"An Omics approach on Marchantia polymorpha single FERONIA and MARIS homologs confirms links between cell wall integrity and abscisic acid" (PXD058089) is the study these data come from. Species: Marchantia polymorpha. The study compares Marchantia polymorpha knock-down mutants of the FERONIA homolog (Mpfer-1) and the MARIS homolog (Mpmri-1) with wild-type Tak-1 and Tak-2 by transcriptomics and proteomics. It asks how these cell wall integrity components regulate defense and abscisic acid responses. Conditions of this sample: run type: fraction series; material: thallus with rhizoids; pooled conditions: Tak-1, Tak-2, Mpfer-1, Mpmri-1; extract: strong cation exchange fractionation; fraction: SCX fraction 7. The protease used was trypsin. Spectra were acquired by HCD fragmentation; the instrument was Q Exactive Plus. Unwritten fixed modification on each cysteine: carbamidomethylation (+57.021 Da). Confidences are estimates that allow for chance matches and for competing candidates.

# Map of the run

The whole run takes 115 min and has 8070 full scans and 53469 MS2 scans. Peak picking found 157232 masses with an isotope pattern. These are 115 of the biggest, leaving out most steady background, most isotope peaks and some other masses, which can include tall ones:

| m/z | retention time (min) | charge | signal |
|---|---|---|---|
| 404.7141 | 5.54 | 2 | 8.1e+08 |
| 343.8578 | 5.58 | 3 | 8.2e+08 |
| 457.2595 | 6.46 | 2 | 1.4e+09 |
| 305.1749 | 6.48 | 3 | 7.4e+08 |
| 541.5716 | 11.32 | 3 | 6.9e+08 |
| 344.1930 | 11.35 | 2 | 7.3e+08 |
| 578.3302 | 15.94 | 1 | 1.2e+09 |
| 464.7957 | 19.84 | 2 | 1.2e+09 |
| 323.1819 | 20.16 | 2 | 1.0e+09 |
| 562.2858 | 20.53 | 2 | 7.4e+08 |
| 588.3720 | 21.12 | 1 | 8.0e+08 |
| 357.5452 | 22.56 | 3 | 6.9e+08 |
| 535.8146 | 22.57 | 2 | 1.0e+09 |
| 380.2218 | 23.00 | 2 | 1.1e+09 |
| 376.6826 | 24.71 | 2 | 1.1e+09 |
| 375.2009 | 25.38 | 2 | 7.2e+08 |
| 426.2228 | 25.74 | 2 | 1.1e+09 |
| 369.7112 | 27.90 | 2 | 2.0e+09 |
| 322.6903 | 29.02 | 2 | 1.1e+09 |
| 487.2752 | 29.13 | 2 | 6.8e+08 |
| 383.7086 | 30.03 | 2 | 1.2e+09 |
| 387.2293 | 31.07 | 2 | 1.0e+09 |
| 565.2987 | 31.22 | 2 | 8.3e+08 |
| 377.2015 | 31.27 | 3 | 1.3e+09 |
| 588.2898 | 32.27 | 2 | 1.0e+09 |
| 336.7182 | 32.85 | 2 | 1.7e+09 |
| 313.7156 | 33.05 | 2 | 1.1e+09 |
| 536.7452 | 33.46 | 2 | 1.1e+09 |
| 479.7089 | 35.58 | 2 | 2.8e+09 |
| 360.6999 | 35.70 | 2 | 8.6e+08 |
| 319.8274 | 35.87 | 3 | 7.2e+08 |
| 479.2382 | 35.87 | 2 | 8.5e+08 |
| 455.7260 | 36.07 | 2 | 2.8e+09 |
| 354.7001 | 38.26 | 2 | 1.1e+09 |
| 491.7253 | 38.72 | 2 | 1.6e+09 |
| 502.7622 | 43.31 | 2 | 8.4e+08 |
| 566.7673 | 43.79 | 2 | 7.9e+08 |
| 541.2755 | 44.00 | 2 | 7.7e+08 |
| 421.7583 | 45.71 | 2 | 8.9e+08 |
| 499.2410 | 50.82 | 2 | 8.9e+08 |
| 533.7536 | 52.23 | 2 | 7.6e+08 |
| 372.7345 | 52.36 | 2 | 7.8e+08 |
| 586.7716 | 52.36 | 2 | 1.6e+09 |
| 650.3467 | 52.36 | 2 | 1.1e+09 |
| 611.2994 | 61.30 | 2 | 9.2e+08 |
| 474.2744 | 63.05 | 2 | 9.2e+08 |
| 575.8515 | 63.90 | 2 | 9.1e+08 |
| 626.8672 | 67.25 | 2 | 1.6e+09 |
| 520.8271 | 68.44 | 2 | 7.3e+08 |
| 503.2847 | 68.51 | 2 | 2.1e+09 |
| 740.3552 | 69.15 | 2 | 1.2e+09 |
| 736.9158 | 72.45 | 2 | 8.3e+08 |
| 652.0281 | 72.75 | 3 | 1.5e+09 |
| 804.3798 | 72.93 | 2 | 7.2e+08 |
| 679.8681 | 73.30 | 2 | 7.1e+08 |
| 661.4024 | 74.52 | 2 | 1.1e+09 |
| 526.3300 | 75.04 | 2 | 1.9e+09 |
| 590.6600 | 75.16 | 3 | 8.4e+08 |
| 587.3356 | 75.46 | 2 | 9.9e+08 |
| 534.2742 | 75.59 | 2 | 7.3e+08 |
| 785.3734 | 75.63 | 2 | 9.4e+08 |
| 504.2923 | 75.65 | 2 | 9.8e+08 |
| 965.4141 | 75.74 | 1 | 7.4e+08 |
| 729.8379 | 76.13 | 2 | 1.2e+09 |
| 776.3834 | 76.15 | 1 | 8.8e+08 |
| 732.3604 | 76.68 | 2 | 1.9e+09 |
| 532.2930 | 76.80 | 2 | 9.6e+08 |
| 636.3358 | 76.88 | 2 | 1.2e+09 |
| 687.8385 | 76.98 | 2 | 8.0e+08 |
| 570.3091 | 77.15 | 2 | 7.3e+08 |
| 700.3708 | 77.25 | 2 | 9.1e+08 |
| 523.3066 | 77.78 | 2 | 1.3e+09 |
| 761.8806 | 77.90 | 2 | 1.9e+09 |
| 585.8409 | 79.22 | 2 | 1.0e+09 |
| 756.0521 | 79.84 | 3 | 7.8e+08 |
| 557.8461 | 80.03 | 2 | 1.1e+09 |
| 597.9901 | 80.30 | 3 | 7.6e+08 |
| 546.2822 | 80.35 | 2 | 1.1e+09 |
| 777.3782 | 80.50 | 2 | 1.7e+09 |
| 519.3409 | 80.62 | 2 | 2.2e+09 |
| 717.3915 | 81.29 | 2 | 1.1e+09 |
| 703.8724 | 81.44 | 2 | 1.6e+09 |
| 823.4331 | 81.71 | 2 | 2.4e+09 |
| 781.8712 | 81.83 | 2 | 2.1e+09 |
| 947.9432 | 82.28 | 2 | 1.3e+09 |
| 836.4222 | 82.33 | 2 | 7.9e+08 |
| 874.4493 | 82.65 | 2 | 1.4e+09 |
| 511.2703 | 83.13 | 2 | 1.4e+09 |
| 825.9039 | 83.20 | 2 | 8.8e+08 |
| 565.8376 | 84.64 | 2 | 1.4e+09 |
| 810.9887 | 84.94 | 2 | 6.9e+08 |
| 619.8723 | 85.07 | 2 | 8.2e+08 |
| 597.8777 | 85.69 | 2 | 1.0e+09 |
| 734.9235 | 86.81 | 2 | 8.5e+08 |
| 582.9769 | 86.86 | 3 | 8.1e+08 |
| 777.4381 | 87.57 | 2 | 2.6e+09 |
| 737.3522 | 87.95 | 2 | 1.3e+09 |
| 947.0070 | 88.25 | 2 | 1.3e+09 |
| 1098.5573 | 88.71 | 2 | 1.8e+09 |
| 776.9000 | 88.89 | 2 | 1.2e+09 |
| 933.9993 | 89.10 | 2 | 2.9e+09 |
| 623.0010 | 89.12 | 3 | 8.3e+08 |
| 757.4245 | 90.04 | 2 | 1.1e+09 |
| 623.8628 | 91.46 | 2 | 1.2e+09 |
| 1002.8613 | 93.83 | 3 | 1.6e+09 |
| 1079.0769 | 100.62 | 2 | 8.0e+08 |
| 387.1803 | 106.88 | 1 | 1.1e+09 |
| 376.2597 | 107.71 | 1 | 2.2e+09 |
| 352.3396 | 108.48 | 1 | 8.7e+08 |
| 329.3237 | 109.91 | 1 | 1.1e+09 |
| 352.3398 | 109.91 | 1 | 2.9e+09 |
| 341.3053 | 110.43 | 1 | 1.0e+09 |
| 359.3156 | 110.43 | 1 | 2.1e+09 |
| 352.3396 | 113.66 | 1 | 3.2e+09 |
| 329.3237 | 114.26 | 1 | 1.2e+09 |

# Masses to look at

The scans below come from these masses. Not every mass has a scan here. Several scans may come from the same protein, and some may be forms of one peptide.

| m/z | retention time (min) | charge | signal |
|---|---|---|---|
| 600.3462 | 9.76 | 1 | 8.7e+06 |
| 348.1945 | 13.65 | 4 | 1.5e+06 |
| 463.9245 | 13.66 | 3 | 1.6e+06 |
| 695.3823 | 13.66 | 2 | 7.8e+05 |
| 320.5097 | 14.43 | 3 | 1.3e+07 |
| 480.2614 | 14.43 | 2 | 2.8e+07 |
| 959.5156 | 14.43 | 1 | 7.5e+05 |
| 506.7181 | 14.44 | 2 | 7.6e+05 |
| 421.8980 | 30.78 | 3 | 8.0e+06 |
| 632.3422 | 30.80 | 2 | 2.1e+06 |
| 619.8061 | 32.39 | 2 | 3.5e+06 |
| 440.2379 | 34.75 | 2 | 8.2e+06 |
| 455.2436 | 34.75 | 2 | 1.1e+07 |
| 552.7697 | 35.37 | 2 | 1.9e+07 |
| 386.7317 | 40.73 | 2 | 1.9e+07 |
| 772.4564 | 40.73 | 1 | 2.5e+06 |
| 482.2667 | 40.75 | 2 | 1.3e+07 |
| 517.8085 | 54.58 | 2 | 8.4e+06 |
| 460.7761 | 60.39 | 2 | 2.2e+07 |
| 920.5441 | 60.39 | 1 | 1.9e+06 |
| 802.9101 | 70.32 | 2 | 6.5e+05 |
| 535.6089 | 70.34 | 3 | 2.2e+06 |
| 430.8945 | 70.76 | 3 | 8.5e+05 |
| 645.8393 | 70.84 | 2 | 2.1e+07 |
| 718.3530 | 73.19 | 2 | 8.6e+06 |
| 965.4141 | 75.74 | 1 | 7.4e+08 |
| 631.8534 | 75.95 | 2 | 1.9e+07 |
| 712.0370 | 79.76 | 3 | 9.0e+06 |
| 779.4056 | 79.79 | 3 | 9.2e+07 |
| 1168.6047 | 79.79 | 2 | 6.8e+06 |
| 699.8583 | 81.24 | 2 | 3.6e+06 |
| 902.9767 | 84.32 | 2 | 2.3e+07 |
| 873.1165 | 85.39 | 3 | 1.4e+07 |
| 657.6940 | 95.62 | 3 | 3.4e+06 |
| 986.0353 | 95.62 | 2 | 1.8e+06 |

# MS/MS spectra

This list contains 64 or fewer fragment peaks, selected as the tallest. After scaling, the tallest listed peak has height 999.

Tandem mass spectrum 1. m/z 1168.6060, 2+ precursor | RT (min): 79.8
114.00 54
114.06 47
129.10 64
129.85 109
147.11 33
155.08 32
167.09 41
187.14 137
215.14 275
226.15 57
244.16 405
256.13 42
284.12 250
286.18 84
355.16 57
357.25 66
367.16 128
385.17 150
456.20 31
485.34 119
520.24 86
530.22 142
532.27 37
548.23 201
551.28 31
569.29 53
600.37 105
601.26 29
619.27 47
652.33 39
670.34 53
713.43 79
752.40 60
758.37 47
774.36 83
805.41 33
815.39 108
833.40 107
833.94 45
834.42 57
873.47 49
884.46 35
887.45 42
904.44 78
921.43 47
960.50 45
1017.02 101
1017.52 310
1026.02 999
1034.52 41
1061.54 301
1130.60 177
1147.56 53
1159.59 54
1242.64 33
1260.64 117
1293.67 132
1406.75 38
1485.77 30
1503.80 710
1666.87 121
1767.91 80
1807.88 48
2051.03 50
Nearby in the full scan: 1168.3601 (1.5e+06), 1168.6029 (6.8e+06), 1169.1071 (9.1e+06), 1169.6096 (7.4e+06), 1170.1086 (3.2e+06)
Peak identities:
- y1-H2O, 129.10
- y1, 147.11
- PG internal, 155.08
- a2, 187.14
- b2, 215.14
- y2-H2O, 226.15
- y2, 244.16
- PGE internal, 284.12
- b3, 286.18
- APGE internal, 355.16
- y3, 357.25
- PGET internal, 385.17
- y4, 485.34
- PGETY internal, 548.23
- b6-H2O, 551.28
- b6, 569.29
- y5, 600.37
- b7-H2O, 652.33
- b7, 670.34
- y14^2, 752.40
- a8, 805.41
- b8-H2O, 815.39
- b8, 833.40
- y15^2, 833.94
- y8, 873.47
- y16^2, 884.46
- y9, 960.50
- y19-H2O^2, 1017.02
- y10, 1017.52
- y19^2, 1026.02
- y20^2, 1061.54
- y11, 1130.60
- p-H2O^2, 1159.59
- y12, 1293.67
- y13, 1406.75
- y14, 1503.80
- y15, 1666.87
- y16, 1767.91
- y19, 2051.03
Matches:
1. TLAPGETYPLYLGSSADDKLPK (confidence 99%)
From: tripeptidyl-peptidase II (MARPO_0069s0029, A0A2R6WPB9)

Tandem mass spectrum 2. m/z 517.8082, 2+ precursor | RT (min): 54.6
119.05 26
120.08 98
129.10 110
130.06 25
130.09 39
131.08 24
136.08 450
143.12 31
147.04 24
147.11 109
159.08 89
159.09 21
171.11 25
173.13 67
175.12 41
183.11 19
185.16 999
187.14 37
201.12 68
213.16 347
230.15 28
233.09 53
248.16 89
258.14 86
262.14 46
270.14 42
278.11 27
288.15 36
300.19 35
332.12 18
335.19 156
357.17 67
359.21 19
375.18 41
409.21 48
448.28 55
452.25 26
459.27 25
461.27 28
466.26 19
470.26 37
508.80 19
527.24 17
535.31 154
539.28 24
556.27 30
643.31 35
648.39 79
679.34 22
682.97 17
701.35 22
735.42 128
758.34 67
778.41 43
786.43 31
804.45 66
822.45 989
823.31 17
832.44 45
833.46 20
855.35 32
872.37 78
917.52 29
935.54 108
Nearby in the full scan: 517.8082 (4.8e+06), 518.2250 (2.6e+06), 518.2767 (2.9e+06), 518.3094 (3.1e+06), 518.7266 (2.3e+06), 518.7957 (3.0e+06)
Peak identities:
- y1-H2O, 129.10
- y1-NH3, 130.09
- y1, 147.11
- LS-CO internal, 173.13
- LS-H2O internal, 183.11
- a2, 185.16
- LS internal, 201.12
- b2, 213.16
- y2-H2O, 230.15
- y2, 248.16
- LSS-H2O internal, 270.14
- LSS internal, 288.15
- b3, 300.19
- y3, 335.19
- y7-H2O^2, 359.21
- SSLS internal, 375.18
- y4, 448.28
- y9-H2O^2, 459.27
- p-H2O^2, 508.80
- y5, 535.31
- y6, 648.39
- y7, 735.42
- y8-H2O, 804.45
- y8, 822.45
- y9, 935.54
Matches:
1. VLSSLSISTK (confidence 99%)
From: tripeptidyl-peptidase II (MARPO_0069s0029, A0A2R6WPB9)

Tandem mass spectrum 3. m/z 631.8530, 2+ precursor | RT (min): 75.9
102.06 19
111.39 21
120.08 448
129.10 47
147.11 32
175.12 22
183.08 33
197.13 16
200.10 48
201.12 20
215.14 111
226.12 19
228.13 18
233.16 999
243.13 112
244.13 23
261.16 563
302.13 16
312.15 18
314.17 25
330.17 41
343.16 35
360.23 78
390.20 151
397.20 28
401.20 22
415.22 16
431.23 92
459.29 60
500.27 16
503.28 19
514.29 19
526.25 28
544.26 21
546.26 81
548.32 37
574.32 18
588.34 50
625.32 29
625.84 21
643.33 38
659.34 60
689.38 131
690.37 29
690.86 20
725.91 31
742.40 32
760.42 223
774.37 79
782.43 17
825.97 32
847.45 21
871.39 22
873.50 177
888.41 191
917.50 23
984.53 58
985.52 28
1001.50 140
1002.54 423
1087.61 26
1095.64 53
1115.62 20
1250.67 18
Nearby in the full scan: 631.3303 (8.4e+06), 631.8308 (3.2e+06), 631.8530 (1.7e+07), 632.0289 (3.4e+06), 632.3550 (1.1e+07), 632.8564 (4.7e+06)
Peak identities:
- immonium E, 102.06
- immonium F, 120.08
- y1-H2O, 129.10
- y1, 147.11
- IE-CO internal, 215.14
- a2, 233.16
- IE internal, 243.13
- y2-NH3, 244.13
- b2, 261.16
- ATE internal, 302.13
- TEV-H2O internal, 312.15
- ELA internal, 314.17
- TEV internal, 330.17
- y3, 360.23
- b3, 390.20
- ATEV internal, 401.20
- y4, 459.29
- b4, 503.28
- b5, 574.32
- y5, 588.34
- y6, 689.38
- y7-H2O, 742.40
- y7, 760.42
- y8, 873.50
- b9-H2O, 984.53
- y9-NH3, 985.52
- b9, 1002.54
- y10, 1115.62
Matches:
1. FIELATEVVNK (confidence 99%)
From: tripeptidyl-peptidase II (MARPO_0069s0029, A0A2R6WPB9)

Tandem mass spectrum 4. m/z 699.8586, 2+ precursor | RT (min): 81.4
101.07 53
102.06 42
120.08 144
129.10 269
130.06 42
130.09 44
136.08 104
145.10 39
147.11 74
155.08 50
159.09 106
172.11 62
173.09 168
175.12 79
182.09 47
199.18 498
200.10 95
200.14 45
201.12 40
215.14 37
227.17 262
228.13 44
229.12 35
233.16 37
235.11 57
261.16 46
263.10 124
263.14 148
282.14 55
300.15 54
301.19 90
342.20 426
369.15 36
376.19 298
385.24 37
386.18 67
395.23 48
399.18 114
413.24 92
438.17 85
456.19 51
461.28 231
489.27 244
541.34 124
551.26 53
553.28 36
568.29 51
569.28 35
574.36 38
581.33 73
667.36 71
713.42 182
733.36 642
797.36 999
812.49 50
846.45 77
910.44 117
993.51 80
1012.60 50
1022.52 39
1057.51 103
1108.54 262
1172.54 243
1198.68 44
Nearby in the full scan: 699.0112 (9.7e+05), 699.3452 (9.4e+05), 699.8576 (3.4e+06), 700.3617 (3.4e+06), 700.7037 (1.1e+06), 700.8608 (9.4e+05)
Peak identities:
- immonium F, 120.08
- immonium Y, 136.08
- y1, 175.12
- a2, 199.18
- ID-CO internal, 201.12
- b2, 227.17
- ID internal, 229.12
- FI-CO internal, 233.16
- DF-CO internal, 235.11
- FI internal, 261.16
- DF internal, 263.10
- b3, 342.20
- IDF internal, 376.19
- y6^2, 399.18
- a4, 461.28
- b4, 489.27
- y4, 553.28
- y6-CH4SO, 733.36
- y6, 797.36
- y7-CH4SO, 846.45
- y7, 910.44
- y8-CH4SO, 993.51
- y8, 1057.51
- y9-CH4SO, 1108.54
- y9, 1172.54
Matches:
1. LIDFIPM(ox)TNYR (confidence 99%)
From: tripeptidyl-peptidase II (MARPO_0069s0029, A0A2R6WPB9)

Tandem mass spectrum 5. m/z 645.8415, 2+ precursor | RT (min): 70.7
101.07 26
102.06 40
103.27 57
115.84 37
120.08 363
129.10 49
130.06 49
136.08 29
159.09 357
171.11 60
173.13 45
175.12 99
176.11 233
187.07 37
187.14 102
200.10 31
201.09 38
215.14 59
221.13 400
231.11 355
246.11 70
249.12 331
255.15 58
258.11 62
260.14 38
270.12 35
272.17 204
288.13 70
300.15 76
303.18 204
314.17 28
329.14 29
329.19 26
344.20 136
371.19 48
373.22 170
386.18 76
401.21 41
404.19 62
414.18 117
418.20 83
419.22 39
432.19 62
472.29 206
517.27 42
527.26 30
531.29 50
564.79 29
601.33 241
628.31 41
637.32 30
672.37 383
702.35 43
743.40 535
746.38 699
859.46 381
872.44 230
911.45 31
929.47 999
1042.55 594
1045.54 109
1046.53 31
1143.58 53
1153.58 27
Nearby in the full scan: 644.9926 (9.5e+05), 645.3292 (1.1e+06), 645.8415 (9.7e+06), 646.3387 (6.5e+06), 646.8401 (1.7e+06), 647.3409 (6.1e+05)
Peak identities:
- immonium E, 102.06
- immonium F, 120.08
- LG internal, 171.11
- y1, 175.12
- GE internal, 187.07
- TL-CO internal, 187.14
- EA internal, 201.09
- TL internal, 215.14
- a2, 221.13
- b2-H2O, 231.11
- b2, 249.12
- y2-NH3, 255.15
- GEA internal, 258.11
- y2, 272.17
- LGE internal, 300.15
- GEAA internal, 329.14
- b3-H2O, 344.20
- LGEA internal, 371.19
- y3, 373.22
- b4, 419.22
- y4, 472.29
- y5, 601.33
- p-NH3^2, 637.32
- y6, 672.37
- y7, 743.40
- y8, 872.44
- y9-H2O, 911.45
- y9, 929.47
- y10, 1042.55
Matches:
1. FTLGEAAEVTPR (confidence 90%)
From: tripeptidyl-peptidase II (MARPO_0069s0029, A0A2R6WPB9)
Likely also present: SGTWITNIDGAR, 2+, precursor 645.82. Ions: b3 246.11, y3 303.18, y4 418.20, b4 432.19, y5 531.29, y7 746.38, y8 859.46, y9 1045.54

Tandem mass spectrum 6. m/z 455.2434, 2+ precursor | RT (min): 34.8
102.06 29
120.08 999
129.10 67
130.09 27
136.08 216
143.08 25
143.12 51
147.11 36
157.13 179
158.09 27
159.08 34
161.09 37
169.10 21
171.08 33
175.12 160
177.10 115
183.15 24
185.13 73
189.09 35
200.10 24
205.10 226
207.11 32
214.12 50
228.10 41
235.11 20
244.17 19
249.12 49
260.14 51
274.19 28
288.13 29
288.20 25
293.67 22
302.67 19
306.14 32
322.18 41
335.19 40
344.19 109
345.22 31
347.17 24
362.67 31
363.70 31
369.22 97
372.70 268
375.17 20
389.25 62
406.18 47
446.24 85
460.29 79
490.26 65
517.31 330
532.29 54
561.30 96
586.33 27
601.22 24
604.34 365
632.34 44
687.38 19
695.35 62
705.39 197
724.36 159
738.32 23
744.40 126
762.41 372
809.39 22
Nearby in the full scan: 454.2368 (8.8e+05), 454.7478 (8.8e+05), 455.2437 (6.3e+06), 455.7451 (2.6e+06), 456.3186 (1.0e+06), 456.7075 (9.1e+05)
Peak identities:
- immonium F, 120.08
- y1-NH3, 158.09
- GT internal, 159.08
- TS-CO internal, 161.09
- TS-H2O internal, 171.08
- y1, 175.12
- a2, 177.10
- TS internal, 189.09
- b2, 205.10
- b3-H2O, 288.13
- y2, 288.20
- y6-H2O^2, 293.67
- y6^2, 302.67
- b3, 306.14
- y7-H2O^2, 344.19
- y8-H2O^2, 372.70
- b4-H2O, 375.17
- y3, 389.25
- p-H2O^2, 446.24
- y4, 460.29
- y5, 517.31
- y6-H2O, 586.33
- y6, 604.34
- y7-H2O, 687.38
- y7, 705.39
- y8-H2O, 744.40
- y8, 762.41
Matches:
1. FGTSGATLR (confidence 99%)
From: tripeptidyl-peptidase II (MARPO_0069s0029, A0A2R6WPB9)

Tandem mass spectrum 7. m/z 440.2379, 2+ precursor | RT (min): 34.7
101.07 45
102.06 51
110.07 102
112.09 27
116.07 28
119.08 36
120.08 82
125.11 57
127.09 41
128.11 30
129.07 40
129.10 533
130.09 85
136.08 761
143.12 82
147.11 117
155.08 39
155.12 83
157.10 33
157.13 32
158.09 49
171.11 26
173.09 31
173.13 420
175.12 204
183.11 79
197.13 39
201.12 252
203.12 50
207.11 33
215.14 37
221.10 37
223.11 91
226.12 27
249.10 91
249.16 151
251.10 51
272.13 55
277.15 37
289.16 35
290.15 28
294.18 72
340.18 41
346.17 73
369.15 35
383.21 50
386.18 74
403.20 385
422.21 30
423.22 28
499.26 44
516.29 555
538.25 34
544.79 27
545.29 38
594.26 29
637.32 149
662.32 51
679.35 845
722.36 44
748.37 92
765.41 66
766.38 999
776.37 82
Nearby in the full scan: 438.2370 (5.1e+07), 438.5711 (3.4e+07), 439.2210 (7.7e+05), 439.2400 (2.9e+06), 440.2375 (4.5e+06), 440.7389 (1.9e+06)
Peak identities:
- immonium R-NH3, 112.09
- immonium Y, 136.08
- y1-NH3, 158.09
- a2, 173.13
- y1, 175.12
- b2-H2O, 183.11
- b2, 201.12
- SY-CO internal, 223.11
- YL-CO internal, 249.16
- SY internal, 251.10
- y2-NH3, 272.13
- YL internal, 277.15
- y2, 289.16
- y5^2, 340.18
- b3-H2O, 346.17
- y3-NH3, 386.18
- y3, 403.20
- y4-NH3, 499.26
- y4, 516.29
- y5-NH3, 662.32
- y5, 679.35
- y6-H2O, 748.37
- y6, 766.38
Matches:
1. LSYLNNR (confidence 99%)
From: tripeptidyl-peptidase II (MARPO_0069s0029, A0A2R6WPB9)

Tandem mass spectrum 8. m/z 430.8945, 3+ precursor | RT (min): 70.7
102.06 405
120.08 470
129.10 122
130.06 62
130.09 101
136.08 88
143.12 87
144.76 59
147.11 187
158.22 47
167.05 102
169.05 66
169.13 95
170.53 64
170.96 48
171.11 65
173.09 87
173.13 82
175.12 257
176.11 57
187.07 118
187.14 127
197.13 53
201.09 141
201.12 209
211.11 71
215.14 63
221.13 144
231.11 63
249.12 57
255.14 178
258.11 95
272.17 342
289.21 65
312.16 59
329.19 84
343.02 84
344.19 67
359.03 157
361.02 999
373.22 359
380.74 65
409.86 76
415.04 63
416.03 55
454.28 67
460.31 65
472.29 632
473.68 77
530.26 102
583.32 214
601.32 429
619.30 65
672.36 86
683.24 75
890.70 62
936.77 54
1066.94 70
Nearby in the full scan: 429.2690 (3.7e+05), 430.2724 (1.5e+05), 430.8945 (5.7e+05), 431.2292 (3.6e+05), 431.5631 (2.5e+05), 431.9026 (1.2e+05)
The same neutral mass as scan 5, at another charge and at about the same time. Recurring here: scan 5's b2, y1, y2, y3, y4, y5 and y6.
Peak identities:
- immonium E, 102.06
- immonium F, 120.08
- LG-CO internal, 143.12
- LG internal, 171.11
- EA-CO internal, 173.09
- VT-CO internal, 173.13
- y1, 175.12
- GE internal, 187.07
- TL-CO internal, 187.14
- TL-H2O internal, 197.13
- EA internal, 201.09
- VT internal, 201.12
- TL internal, 215.14
- a2, 221.13
- b2-H2O, 231.11
- b2, 249.12
- y2-NH3, 255.14
- GEA internal, 258.11
- y2, 272.17
- b3-H2O, 344.19
- y3, 373.22
- y4-H2O, 454.28
- y4, 472.29
- b5-H2O, 530.26
- y5-H2O, 583.32
- y5, 601.32
- b6, 619.30
- y6, 672.36
Matches:
1. FTLGEAAEVTPR (confidence 99%)
From: tripeptidyl-peptidase II (MARPO_0069s0029, A0A2R6WPB9)

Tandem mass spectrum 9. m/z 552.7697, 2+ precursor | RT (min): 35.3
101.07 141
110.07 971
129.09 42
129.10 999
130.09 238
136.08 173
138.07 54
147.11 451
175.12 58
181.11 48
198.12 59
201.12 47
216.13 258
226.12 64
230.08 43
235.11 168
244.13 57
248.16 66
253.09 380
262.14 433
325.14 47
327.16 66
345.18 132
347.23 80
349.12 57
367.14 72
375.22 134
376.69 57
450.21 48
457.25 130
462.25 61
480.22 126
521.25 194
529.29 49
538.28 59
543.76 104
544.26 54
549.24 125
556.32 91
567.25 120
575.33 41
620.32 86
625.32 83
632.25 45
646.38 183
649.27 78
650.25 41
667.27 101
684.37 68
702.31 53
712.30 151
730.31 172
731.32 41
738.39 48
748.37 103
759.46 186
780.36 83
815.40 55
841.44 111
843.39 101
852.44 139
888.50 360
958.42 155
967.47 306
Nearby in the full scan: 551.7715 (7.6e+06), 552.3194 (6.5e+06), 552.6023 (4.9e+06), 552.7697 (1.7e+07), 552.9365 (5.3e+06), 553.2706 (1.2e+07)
Peak identities:
- immonium H, 110.07
- y1-H2O, 129.10
- y1-NH3, 130.09
- immonium Y, 136.08
- y1, 147.11
- LS internal, 201.12
- DN internal, 230.08
- y2-H2O, 244.13
- b2, 253.09
- y2, 262.14
- b3-H2O, 349.12
- b3, 367.14
- y3, 375.22
- b4, 480.22
- y4, 538.28
- p-H2O^2, 543.76
- p-NH3^2, 544.26
- b5-H2O, 549.24
- b5, 567.25
- y5, 625.32
- b6-H2O, 712.30
- b6, 730.31
- y6, 738.39
- a7, 815.40
- b7, 843.39
- y7, 852.44
- b8, 958.42
- y8, 967.47
Matches:
1. HDNLSYLDK (confidence 99%)
From: tripeptidyl-peptidase II (MARPO_0069s0029, A0A2R6WPB9)

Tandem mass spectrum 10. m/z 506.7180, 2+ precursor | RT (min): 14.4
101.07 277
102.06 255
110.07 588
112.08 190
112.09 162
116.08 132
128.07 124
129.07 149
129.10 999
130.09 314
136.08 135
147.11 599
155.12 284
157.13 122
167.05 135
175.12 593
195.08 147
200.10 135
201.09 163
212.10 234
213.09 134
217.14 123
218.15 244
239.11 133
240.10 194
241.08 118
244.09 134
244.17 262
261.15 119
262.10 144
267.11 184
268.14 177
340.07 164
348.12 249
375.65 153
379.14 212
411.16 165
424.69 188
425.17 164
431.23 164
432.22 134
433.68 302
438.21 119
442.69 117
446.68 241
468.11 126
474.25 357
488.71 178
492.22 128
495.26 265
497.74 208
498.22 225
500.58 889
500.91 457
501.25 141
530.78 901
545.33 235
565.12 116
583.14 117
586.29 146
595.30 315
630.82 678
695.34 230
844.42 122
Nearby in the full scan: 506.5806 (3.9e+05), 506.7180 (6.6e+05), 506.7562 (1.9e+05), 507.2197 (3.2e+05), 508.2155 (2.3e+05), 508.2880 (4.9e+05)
Peak identities:
- immonium E, 102.06
- immonium R-NH3, 112.09
- y1-H2O, 129.10
- y1-NH3, 130.09
- y1, 147.11
- y2, 218.15
- b3, 468.11
- y5, 545.33
- b4-H2O, 565.12
Matches:
1. EREDLVAK plus an iron(III) ion in place of three protons (+52.911 Da), site not determined (confidence 40%)
From: tripeptidyl-peptidase II (MARPO_0069s0029, A0A2R6WPB9), if the peptide is right

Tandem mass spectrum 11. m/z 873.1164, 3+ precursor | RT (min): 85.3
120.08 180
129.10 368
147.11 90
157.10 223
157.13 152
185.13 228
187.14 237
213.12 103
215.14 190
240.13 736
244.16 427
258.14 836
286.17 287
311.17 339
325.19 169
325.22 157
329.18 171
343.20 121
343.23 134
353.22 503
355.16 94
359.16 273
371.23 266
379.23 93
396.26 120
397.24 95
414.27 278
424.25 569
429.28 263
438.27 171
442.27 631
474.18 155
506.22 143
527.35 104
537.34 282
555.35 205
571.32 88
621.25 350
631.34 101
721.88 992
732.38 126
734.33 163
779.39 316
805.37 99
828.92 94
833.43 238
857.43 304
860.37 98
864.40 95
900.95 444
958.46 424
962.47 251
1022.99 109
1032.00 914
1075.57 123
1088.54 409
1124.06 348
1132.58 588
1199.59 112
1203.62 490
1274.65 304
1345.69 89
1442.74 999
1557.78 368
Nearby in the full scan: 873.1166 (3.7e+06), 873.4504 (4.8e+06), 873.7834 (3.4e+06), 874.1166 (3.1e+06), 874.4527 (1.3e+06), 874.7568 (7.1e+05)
Peak identities:
- immonium F, 120.08
- a2, 129.10
- y1, 147.11
- b2, 157.10
- IA-CO internal, 157.13
- IA internal, 185.13
- TI-CO internal, 187.14
- TI internal, 215.14
- b3-H2O, 240.13
- y2, 244.16
- b3, 258.14
- TIA internal, 286.17
- PAAA internal, 311.17
- a4, 343.23
- b4-H2O, 353.22
- DPAA internal, 355.16
- DSGV internal, 359.16
- b4, 371.23
- a5, 414.27
- b5-H2O, 424.25
- y4, 429.28
- b5, 442.27
- a6, 527.35
- b6-H2O, 537.34
- b6, 555.35
- y6, 631.34
- y15^2, 721.88
- y7, 732.38
- y16^2, 779.39
- y17^2, 828.92
- y8, 833.43
- y18^2, 857.43
- y19^2, 900.95
- y20^2, 958.46
- y9, 962.47
- y21-H2O^2, 1022.99
- y21^2, 1032.00
- y10, 1075.57
- y22^2, 1088.54
- y23^2, 1124.06
- y11, 1132.58
- y12, 1203.62
- y13, 1274.65
- y14, 1345.69
- y15, 1442.74
- y16, 1557.78
Matches:
1. GVTIAIFDSGVDPAAAGLETTSDGKPK (confidence 99%)
From: tripeptidyl-peptidase II (MARPO_0069s0029, A0A2R6WPB9)

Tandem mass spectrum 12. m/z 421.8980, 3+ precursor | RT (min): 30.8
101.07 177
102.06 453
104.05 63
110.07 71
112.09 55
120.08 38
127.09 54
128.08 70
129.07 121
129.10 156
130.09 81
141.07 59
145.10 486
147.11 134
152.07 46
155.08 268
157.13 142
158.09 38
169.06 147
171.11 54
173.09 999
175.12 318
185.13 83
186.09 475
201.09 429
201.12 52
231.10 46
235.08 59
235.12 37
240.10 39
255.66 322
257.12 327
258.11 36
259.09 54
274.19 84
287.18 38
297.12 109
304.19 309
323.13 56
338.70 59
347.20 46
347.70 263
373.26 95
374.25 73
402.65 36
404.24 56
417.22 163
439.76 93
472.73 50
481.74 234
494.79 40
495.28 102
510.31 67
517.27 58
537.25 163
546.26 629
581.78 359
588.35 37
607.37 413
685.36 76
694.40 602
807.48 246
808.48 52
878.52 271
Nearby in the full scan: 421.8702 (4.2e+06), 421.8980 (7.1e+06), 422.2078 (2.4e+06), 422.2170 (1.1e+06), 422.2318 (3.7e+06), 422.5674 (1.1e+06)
Peak identities:
- immonium Q, 101.07
- immonium E, 102.06
- immonium H, 110.07
- immonium R-NH3, 112.09
- AI-CO internal, 157.13
- y1-NH3, 158.09
- a2, 173.09
- y1, 175.12
- AI internal, 185.13
- GQ internal, 186.09
- b2, 201.09
- IS internal, 201.12
- PH internal, 235.12
- b3-H2O, 240.10
- y4^2, 255.66
- GQA internal, 257.12
- b3, 258.11
- y2, 274.19
- y5^2, 304.19
- y6-H2O^2, 338.70
- y6^2, 347.70
- y3, 373.26
- y7^2, 404.24
- y8^2, 439.76
- y9-H2O^2, 494.79
- y9-NH3^2, 495.28
- y4, 510.31
- y5, 607.37
- y6, 694.40
- y7, 807.48
- y8, 878.52
Matches:
1. AEGQAISPHVVR (confidence 99%)
From: tripeptidyl-peptidase II (MARPO_0069s0029, A0A2R6WPB9)

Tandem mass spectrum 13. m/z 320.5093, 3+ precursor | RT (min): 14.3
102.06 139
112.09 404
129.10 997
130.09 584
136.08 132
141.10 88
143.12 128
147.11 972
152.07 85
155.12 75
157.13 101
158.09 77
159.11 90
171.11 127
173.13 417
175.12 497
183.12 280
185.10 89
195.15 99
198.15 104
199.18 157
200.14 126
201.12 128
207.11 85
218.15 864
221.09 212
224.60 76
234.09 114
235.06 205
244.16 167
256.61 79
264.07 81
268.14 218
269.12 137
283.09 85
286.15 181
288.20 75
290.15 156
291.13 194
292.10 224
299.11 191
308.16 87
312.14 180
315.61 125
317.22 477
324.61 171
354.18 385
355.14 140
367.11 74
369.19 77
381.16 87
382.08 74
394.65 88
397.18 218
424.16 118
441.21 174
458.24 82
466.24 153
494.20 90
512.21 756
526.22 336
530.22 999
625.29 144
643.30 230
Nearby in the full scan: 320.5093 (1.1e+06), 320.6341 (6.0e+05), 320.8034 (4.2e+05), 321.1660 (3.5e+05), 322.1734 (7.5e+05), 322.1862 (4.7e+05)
Peak identities:
- a1, 102.06
- immonium R-NH3, 112.09
- y1-H2O, 129.10
- y1-NH3, 130.09
- VA-CO internal, 143.12
- y1, 147.11
- y3^2, 159.11
- VA internal, 171.11
- y2-H2O, 200.14
- y2-NH3, 201.12
- y2, 218.15
- b4-H2O^2, 256.61
- b2-H2O, 268.14
- b2-NH3, 269.12
- b2, 286.15
- y3, 317.22
- b3-H2O, 397.18
- b4-H2O, 512.21
- b4, 530.22
- b5-H2O, 625.29
- b5, 643.30
Matches:
1. EREDLVAK (confidence 99%)
From: tripeptidyl-peptidase II (MARPO_0069s0029, A0A2R6WPB9)

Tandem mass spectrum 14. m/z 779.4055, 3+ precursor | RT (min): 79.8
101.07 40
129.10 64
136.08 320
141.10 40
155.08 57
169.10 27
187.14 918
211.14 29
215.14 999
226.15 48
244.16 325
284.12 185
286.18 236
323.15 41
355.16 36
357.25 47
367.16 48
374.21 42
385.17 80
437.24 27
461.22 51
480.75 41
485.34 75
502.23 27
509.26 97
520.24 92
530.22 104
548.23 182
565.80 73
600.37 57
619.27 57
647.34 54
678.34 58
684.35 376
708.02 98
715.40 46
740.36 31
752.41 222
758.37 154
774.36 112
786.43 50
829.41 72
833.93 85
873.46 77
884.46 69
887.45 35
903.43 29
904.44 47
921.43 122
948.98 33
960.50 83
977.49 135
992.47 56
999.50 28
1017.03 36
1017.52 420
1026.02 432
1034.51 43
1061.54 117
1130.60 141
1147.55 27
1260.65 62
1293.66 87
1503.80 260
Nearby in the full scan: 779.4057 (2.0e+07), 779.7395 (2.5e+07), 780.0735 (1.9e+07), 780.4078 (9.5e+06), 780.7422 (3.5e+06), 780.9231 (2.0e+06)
Same neutral mass as scan 1, in a different charge state and at about the same time. Shared peaks include scan 1's y11, y12, y14, y14^2, y15^2, y16^2, y19^2 and y20^2.
Peak identities:
- y1-H2O, 129.10
- immonium Y, 136.08
- AP-CO internal, 141.10
- PG internal, 155.08
- AP internal, 169.10
- a2, 187.14
- PL internal, 211.14
- b2, 215.14
- y2-H2O, 226.15
- y2, 244.16
- PGE internal, 284.12
- b3, 286.18
- APGE internal, 355.16
- y3, 357.25
- YPL internal, 374.21
- PGET internal, 385.17
- y8^2, 437.24
- y9^2, 480.75
- y4, 485.34
- y10^2, 509.26
- PGETY internal, 548.23
- y11^2, 565.80
- y5, 600.37
- y12^2, 647.34
- y19^3, 684.35
- y20^3, 708.02
- y6, 715.40
- y14^2, 752.41
- y7, 786.43
- y15^2, 833.93
- y8, 873.46
- y16^2, 884.46
- y17^2, 948.98
- y9, 960.50
- y18^2, 977.49
- y10-H2O, 999.50
- y10, 1017.52
- y19^2, 1026.02
- y20^2, 1061.54
- y11, 1130.60
- y12, 1293.66
- y14, 1503.80
Matches:
1. TLAPGETYPLYLGSSADDKLPK (confidence 99%)
From: tripeptidyl-peptidase II (MARPO_0069s0029, A0A2R6WPB9)

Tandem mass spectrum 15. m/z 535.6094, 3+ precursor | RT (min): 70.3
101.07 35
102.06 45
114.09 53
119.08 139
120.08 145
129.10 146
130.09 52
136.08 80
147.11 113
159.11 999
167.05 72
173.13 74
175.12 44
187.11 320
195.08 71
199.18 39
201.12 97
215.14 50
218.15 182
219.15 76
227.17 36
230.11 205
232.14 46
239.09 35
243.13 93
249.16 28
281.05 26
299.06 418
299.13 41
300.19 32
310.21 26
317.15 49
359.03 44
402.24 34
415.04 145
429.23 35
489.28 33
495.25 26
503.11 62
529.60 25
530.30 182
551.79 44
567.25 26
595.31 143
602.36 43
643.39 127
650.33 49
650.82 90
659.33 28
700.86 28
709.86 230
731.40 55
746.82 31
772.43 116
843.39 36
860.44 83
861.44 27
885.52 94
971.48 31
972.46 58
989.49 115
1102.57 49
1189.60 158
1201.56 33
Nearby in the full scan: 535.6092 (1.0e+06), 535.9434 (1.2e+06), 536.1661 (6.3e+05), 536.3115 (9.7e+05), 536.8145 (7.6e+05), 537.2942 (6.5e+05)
Peak identities:
- immonium Q, 101.07
- immonium E, 102.06
- y1-H2O, 129.10
- y1-NH3, 130.09
- y1, 147.11
- a2, 159.11
- b2, 187.11
- y2-NH3, 201.12
- LE-CO internal, 215.14
- y2, 218.15
- TQ internal, 230.11
- LE internal, 243.13
- TQS-H2O internal, 299.13
- TQS internal, 317.15
- y4, 489.28
- y8^2, 495.25
- p-H2O^3, 529.60
- y9^2, 551.79
- y10^2, 595.31
- y5, 602.36
- y11-H2O^2, 650.33
- y11-NH3^2, 650.82
- y11^2, 659.33
- y12-H2O^2, 700.86
- y12^2, 709.86
- y6, 731.40
- y7, 860.44
- y8-H2O, 971.48
- y8-NH3, 972.46
- y8, 989.49
- y9, 1102.57
- y10, 1189.60
Matches:
1. SVTQSLEEEIRDAK (confidence 99%)
From: tripeptidyl-peptidase II (MARPO_0069s0029, A0A2R6WPB9)
Likely also present: SVIELGAGIGR, 2+, precursor 536.31. Ions: y1 175.12, y2 232.14, b3 300.19, y4 402.24, b4 429.23, y6 530.30, y7 643.39, y8 772.43

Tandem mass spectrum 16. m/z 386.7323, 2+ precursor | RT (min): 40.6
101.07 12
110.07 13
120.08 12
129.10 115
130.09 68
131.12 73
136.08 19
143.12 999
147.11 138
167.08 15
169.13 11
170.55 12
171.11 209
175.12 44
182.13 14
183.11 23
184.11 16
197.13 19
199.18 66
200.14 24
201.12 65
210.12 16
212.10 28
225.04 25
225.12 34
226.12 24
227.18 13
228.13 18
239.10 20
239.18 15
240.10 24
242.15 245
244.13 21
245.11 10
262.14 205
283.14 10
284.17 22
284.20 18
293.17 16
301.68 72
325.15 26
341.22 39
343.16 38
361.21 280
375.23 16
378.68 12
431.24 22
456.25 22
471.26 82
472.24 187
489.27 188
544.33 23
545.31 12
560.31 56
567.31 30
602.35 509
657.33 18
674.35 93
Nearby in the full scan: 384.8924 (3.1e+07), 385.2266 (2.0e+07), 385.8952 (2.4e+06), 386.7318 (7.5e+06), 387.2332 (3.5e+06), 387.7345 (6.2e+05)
Peak identities:
- immonium Q, 101.07
- y1-H2O, 129.10
- y1-NH3, 130.09
- a2, 143.12
- y1, 147.11
- b2, 171.11
- LL-CO internal, 199.18
- QV-CO internal, 200.14
- LL internal, 227.18
- QV internal, 228.13
- LQ internal, 242.15
- y2-H2O, 244.13
- y2-NH3, 245.11
- y2, 262.14
- b3, 284.20
- y5-NH3^2, 293.17
- y5^2, 301.68
- LQV internal, 341.22
- QVD internal, 343.16
- y3, 361.21
- LQVD internal, 456.25
- y4-H2O, 471.26
- y4-NH3, 472.24
- y4, 489.27
- y5, 602.35
Matches:
1. GLLQVDK (confidence 95%)
From: tripeptidyl-peptidase II (MARPO_0069s0029, A0A2R6WPB9)

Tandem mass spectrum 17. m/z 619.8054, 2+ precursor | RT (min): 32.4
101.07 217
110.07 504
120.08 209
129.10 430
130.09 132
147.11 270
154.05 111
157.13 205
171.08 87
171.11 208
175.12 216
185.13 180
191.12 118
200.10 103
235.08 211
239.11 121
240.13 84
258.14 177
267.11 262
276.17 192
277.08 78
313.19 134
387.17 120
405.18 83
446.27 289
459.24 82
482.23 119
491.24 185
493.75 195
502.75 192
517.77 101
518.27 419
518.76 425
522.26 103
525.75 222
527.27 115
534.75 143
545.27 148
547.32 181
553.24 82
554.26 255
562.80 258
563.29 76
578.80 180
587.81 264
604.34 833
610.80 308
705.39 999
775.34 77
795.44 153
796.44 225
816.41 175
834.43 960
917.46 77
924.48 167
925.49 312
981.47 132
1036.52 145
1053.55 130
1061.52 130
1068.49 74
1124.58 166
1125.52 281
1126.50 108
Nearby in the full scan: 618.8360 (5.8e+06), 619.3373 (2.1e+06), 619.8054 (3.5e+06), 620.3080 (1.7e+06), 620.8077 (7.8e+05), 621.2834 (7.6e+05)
Peak identities:
- b2, 171.11
- y1, 175.12
- SM(ox) internal, 235.08
- b3-H2O, 240.13
- b3, 258.14
- y2, 276.17
- M(ox)E internal, 277.08
- b4-H2O, 387.17
- b4, 405.18
- y4, 446.27
- y9-CH4SO^2, 459.24
- y9-H2O^2, 482.23
- y9^2, 491.24
- y10-CH4SO^2, 502.75
- y10-H2O^2, 525.75
- y10^2, 534.75
- y5, 547.32
- y11-H2O^2, 554.26
- p-CH4SO^2, 587.81
- y6, 604.34
- p-H2O^2, 610.80
- y7, 705.39
- y8-H2O, 816.41
- y8, 834.43
- y9-CH4SO, 917.46
- y9, 981.47
- y11-CH4SO, 1061.52
- y10, 1068.49
- y11, 1125.52
Matches:
1. LGSM(ox)ETGTGLTR (confidence 99%)
From: tripeptidyl-peptidase II (MARPO_0069s0029, A0A2R6WPB9)

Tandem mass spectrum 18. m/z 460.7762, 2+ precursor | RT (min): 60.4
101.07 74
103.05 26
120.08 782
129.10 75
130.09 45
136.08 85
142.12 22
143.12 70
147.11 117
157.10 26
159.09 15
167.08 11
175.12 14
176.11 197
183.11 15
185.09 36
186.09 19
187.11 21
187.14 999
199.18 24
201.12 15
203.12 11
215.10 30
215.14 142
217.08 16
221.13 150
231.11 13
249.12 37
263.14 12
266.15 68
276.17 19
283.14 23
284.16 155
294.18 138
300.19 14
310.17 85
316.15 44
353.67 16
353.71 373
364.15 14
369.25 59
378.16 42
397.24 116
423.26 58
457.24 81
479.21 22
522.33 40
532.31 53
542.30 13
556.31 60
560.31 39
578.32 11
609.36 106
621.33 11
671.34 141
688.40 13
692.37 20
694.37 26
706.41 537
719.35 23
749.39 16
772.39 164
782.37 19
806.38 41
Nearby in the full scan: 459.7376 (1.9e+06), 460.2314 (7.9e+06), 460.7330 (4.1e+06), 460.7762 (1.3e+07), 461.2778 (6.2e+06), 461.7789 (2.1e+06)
Peak identities:
- y1-H2O, 129.10
- y1-NH3, 130.09
- immonium Y, 136.08
- y1, 147.11
- PS-CO internal, 157.10
- PS-H2O internal, 167.08
- PS internal, 185.09
- SV internal, 187.11
- a2, 187.14
- b2, 215.14
- PSV-H2O internal, 266.15
- PSV internal, 284.16
- b3-H2O, 294.18
- SVL internal, 300.19
- y2, 310.17
- y6^2, 353.71
- LPSV internal, 397.24
- y3, 423.26
- y4, 522.33
- PSVLY internal, 560.31
- y5, 609.36
- y6-H2O, 688.40
- y6, 706.41
Matches:
1. TLPSVLYK (confidence 99%)
From: tripeptidyl-peptidase II (MARPO_0069s0029, A0A2R6WPB9)

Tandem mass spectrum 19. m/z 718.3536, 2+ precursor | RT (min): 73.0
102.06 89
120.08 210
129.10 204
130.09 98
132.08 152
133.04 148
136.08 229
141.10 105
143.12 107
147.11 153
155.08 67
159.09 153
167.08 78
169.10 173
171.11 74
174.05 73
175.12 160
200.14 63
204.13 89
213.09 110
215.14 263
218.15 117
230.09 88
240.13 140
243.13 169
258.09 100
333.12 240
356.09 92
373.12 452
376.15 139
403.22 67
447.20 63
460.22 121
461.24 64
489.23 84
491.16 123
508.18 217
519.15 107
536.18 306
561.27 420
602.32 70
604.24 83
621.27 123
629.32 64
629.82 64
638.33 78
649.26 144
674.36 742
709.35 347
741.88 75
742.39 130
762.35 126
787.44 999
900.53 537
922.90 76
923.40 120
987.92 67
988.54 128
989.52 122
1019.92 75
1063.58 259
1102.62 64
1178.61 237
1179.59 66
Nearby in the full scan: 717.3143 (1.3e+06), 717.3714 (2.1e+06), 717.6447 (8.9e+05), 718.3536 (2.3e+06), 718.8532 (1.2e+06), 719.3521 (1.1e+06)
Peak identities:
- a1, 133.04
- immonium Y, 136.08
- y1, 175.12
- PD internal, 213.09
- LT internal, 215.14
- a2, 230.09
- b2, 258.09
- b3, 373.12
- PDY internal, 376.15
- y4, 460.22
- PDYL internal, 489.23
- a4, 508.18
- b4, 536.18
- y5, 561.27
- PDYLL internal, 602.32
- y11-NH3^2, 629.82
- y11^2, 638.33
- y6, 674.36
- p-H2O^2, 709.35
- b6, 762.35
- y7, 787.44
- y8, 900.53
- y9, 1063.58
- y10, 1178.61
Matches:
1. CPDYLLLTNNGR (confidence 99%)
From: tripeptidyl-peptidase II (MARPO_0069s0029, A0A2R6WPB9)

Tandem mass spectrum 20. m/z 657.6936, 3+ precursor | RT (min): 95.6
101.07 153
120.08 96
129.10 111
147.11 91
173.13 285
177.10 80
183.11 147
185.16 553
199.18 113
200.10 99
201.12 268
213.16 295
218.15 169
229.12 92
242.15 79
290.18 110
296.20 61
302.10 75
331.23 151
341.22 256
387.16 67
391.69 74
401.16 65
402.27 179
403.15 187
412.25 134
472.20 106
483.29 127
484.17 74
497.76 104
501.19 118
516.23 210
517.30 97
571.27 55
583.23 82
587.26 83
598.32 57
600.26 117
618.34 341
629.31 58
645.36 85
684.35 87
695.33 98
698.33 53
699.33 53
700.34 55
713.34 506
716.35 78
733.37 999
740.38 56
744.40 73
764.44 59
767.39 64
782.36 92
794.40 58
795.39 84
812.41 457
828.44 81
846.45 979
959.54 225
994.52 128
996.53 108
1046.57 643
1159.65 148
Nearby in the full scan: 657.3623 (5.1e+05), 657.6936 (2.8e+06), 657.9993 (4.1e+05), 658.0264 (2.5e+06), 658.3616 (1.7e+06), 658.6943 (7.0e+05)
Peak identities:
- immonium Q, 101.07
- y1-H2O, 129.10
- y1, 147.11
- a2, 185.16
- QA internal, 200.10
- y2-NH3, 201.12
- b2, 213.16
- y2, 218.15
- ID internal, 229.12
- IQ internal, 242.15
- ADD internal, 302.10
- y3, 331.23
- b3, 341.22
- y4, 402.27
- DTDA internal, 403.15
- b4, 412.25
- b5, 483.29
- y5, 517.30
- b6, 598.32
- y6, 618.34
- b7-H2O, 695.33
- b7, 713.34
- y7-NH3, 716.35
- y7, 733.37
- b8-H2O, 794.40
- b8-NH3, 795.39
- b8, 812.41
- y8-H2O, 828.44
- y8, 846.45
- y9, 959.54
- b10-H2O, 994.52
- y10, 1046.57
- y11, 1159.65
Matches:
1. VIQAADDVISLIDTDALAK (confidence 99%)
From: tripeptidyl-peptidase II (MARPO_0069s0029, A0A2R6WPB9)

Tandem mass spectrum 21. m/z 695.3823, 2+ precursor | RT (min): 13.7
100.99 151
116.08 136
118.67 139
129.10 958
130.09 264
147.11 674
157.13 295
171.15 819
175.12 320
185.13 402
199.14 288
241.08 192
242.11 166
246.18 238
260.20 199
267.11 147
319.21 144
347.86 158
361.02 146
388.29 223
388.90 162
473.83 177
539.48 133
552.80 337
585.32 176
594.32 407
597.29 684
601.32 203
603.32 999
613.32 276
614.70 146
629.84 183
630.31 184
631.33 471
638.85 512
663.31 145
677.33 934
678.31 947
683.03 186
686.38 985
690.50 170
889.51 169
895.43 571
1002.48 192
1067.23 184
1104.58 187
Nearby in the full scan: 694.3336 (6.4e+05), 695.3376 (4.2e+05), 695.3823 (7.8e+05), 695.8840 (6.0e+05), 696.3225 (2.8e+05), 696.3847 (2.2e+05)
Peak identities:
- y1-H2O, 129.10
- y1-NH3, 130.09
- y1, 147.11
- a2, 157.13
- b2, 185.13
- y2, 260.20
- y3, 388.29
- y9^2, 552.80
- y10-H2O^2, 594.32
- y10^2, 603.32
- b11-H2O^2, 613.32
- y11-H2O^2, 629.84
- b6, 630.31
- y11^2, 638.85
- p-H2O^2, 686.38
- y7, 889.51
- b9, 1002.48
- y9, 1104.58
Matches:
1. LATSQEKEDKLK (confidence 99%)
From: tripeptidyl-peptidase II (MARPO_0069s0029, A0A2R6WPB9)

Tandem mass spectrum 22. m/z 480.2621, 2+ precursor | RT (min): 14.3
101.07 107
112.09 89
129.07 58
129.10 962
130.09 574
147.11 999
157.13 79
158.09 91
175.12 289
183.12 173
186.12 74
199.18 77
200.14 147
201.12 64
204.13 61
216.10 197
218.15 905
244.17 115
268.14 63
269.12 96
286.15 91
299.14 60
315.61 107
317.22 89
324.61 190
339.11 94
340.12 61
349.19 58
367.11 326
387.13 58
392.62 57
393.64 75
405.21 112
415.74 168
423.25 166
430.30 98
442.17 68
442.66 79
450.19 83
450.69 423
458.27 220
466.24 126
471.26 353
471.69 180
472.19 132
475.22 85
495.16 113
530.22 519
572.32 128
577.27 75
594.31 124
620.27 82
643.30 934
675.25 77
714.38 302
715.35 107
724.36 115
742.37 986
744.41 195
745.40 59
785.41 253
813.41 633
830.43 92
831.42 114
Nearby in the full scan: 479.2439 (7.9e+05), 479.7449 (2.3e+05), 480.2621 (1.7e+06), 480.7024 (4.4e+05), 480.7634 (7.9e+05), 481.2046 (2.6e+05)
Same neutral mass as scan 13, at another charge and at about the same time. Recurring here: scan 13's b2, b4, b5, y1, y2 and y3.
Peak identities:
- immonium R-NH3, 112.09
- y1-H2O, 129.10
- y1-NH3, 130.09
- y1, 147.11
- y2-H2O, 200.14
- y2-NH3, 201.12
- y2, 218.15
- b2-H2O, 268.14
- b2-NH3, 269.12
- b2, 286.15
- y3, 317.22
- y7^2, 415.74
- y4, 430.30
- p-H2O^2, 471.26
- b4, 530.22
- b5, 643.30
- a6, 714.38
- b6-H2O, 724.36
- b6, 742.37
- a7, 785.41
- b7, 813.41
Matches:
1. EREDLVAK (confidence 99%)
From: tripeptidyl-peptidase II (MARPO_0069s0029, A0A2R6WPB9)

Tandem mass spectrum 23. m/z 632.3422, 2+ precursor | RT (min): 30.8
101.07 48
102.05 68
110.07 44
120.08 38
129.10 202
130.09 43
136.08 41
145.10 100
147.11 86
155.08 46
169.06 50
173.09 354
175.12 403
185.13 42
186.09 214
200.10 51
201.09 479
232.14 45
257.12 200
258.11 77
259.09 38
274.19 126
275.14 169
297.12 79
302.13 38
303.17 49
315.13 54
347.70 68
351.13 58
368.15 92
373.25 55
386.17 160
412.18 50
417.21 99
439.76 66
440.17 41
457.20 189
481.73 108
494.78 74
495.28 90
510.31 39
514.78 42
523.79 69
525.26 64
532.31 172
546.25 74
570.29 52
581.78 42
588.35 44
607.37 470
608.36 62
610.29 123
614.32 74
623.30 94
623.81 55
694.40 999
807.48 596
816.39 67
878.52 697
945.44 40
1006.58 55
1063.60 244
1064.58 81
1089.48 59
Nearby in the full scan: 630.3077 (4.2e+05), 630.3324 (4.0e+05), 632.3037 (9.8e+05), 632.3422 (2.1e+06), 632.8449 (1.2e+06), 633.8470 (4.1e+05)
Same neutral mass as scan 12, in a different charge state and at about the same time. The peaks in common include that scan's y3, y4, y5, y6, y6^2, y7, y8 and y8^2.
Peak identities:
- immonium Q, 101.07
- immonium E, 102.05
- immonium H, 110.07
- a2, 173.09
- y1, 175.12
- AI internal, 185.13
- GQ internal, 186.09
- QA internal, 200.10
- b2, 201.09
- GQA internal, 257.12
- b3, 258.11
- y2, 274.19
- EGQ-H2O internal, 297.12
- EGQ internal, 315.13
- y6^2, 347.70
- b4-H2O, 368.15
- y3, 373.25
- b4, 386.17
- y8^2, 439.76
- b5-NH3, 440.17
- b5, 457.20
- y9-H2O^2, 494.78
- y9-NH3^2, 495.28
- y4, 510.31
- y10-NH3^2, 523.79
- y10^2, 532.31
- b6, 570.29
- y5, 607.37
- y6, 694.40
- y7, 807.48
- y8, 878.52
- y9, 1006.58
- y10, 1063.60
Matches:
1. AEGQAISPHVVR (confidence 99%)
From: tripeptidyl-peptidase II (MARPO_0069s0029, A0A2R6WPB9)

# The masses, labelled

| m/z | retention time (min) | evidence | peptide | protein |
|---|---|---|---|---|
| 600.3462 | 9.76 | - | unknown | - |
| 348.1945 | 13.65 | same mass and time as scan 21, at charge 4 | LATSQEKEDKLK | tripeptidyl-peptidase II (A0A2R6WPB9) |
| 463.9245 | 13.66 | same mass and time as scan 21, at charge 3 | LATSQEKEDKLK | tripeptidyl-peptidase II (A0A2R6WPB9) |
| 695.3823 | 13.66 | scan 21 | LATSQEKEDKLK | tripeptidyl-peptidase II (A0A2R6WPB9) |
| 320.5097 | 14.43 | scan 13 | EREDLVAK | tripeptidyl-peptidase II (A0A2R6WPB9) |
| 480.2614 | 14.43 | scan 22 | EREDLVAK | tripeptidyl-peptidase II (A0A2R6WPB9) |
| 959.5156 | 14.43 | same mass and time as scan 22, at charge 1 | EREDLVAK | tripeptidyl-peptidase II (A0A2R6WPB9) |
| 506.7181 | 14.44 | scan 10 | EREDLVAK with an iron(III) ion in place of three protons (+52.911 Da) (unlocalised) (only a guess) | tripeptidyl-peptidase II (A0A2R6WPB9), if the peptide is right |
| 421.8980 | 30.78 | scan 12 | AEGQAISPHVVR | tripeptidyl-peptidase II (A0A2R6WPB9) |
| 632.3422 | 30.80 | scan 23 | AEGQAISPHVVR | tripeptidyl-peptidase II (A0A2R6WPB9) |
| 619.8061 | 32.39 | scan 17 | LGSM(ox)ETGTGLTR | tripeptidyl-peptidase II (A0A2R6WPB9) |
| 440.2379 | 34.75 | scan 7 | LSYLNNR | tripeptidyl-peptidase II (A0A2R6WPB9) |
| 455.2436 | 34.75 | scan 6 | FGTSGATLR | tripeptidyl-peptidase II (A0A2R6WPB9) |
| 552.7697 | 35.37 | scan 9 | HDNLSYLDK | tripeptidyl-peptidase II (A0A2R6WPB9) |
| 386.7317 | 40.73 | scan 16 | GLLQVDK | tripeptidyl-peptidase II (A0A2R6WPB9) |
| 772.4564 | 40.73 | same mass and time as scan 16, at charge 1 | GLLQVDK | tripeptidyl-peptidase II (A0A2R6WPB9) |
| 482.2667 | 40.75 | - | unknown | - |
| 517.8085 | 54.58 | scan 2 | VLSSLSISTK | tripeptidyl-peptidase II (A0A2R6WPB9) |
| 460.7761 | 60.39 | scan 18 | TLPSVLYK | tripeptidyl-peptidase II (A0A2R6WPB9) |
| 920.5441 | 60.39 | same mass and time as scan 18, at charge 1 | TLPSVLYK | tripeptidyl-peptidase II (A0A2R6WPB9) |
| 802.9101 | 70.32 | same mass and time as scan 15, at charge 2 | SVTQSLEEEIRDAK | tripeptidyl-peptidase II (A0A2R6WPB9) |
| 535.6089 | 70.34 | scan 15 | SVTQSLEEEIRDAK | tripeptidyl-peptidase II (A0A2R6WPB9) |
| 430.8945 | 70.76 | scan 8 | FTLGEAAEVTPR | tripeptidyl-peptidase II (A0A2R6WPB9) |
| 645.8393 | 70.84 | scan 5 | FTLGEAAEVTPR | tripeptidyl-peptidase II (A0A2R6WPB9) |
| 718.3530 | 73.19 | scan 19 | CPDYLLLTNNGR | tripeptidyl-peptidase II (A0A2R6WPB9) |
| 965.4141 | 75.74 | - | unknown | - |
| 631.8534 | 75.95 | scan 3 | FIELATEVVNK | tripeptidyl-peptidase II (A0A2R6WPB9) |
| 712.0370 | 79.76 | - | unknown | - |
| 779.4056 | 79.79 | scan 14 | TLAPGETYPLYLGSSADDKLPK | tripeptidyl-peptidase II (A0A2R6WPB9) |
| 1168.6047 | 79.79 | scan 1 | TLAPGETYPLYLGSSADDKLPK | tripeptidyl-peptidase II (A0A2R6WPB9) |
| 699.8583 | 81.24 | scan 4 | LIDFIPM(ox)TNYR | tripeptidyl-peptidase II (A0A2R6WPB9) |
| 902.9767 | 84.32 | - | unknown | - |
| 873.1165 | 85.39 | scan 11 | GVTIAIFDSGVDPAAAGLETTSDGKPK | tripeptidyl-peptidase II (A0A2R6WPB9) |
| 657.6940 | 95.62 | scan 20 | VIQAADDVISLIDTDALAK | tripeptidyl-peptidase II (A0A2R6WPB9) |
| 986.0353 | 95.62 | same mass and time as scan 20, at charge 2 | VIQAADDVISLIDTDALAK | tripeptidyl-peptidase II (A0A2R6WPB9) |

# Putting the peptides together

- Scans 1, 2, 3, 4, 5, 6, 7, 8, 9, 11, 12, 13, 14, 15, 16, 17, 18, 19, 20, 21, 22 and 23: 18 peptides of tripeptidyl-peptidase II (MARPO_0069s0029, A0A2R6WPB9). These scans cover residues 53-79, 187-194, 241-251, 324-335, 364-374, 492-503, 526-532, 542-549, 555-563, 616-627, 864-882, 928-936, 976-997, 1059-1072, 1075-1084 and 1115-1145 of its 1331 residues. Scan 10 may belong here too.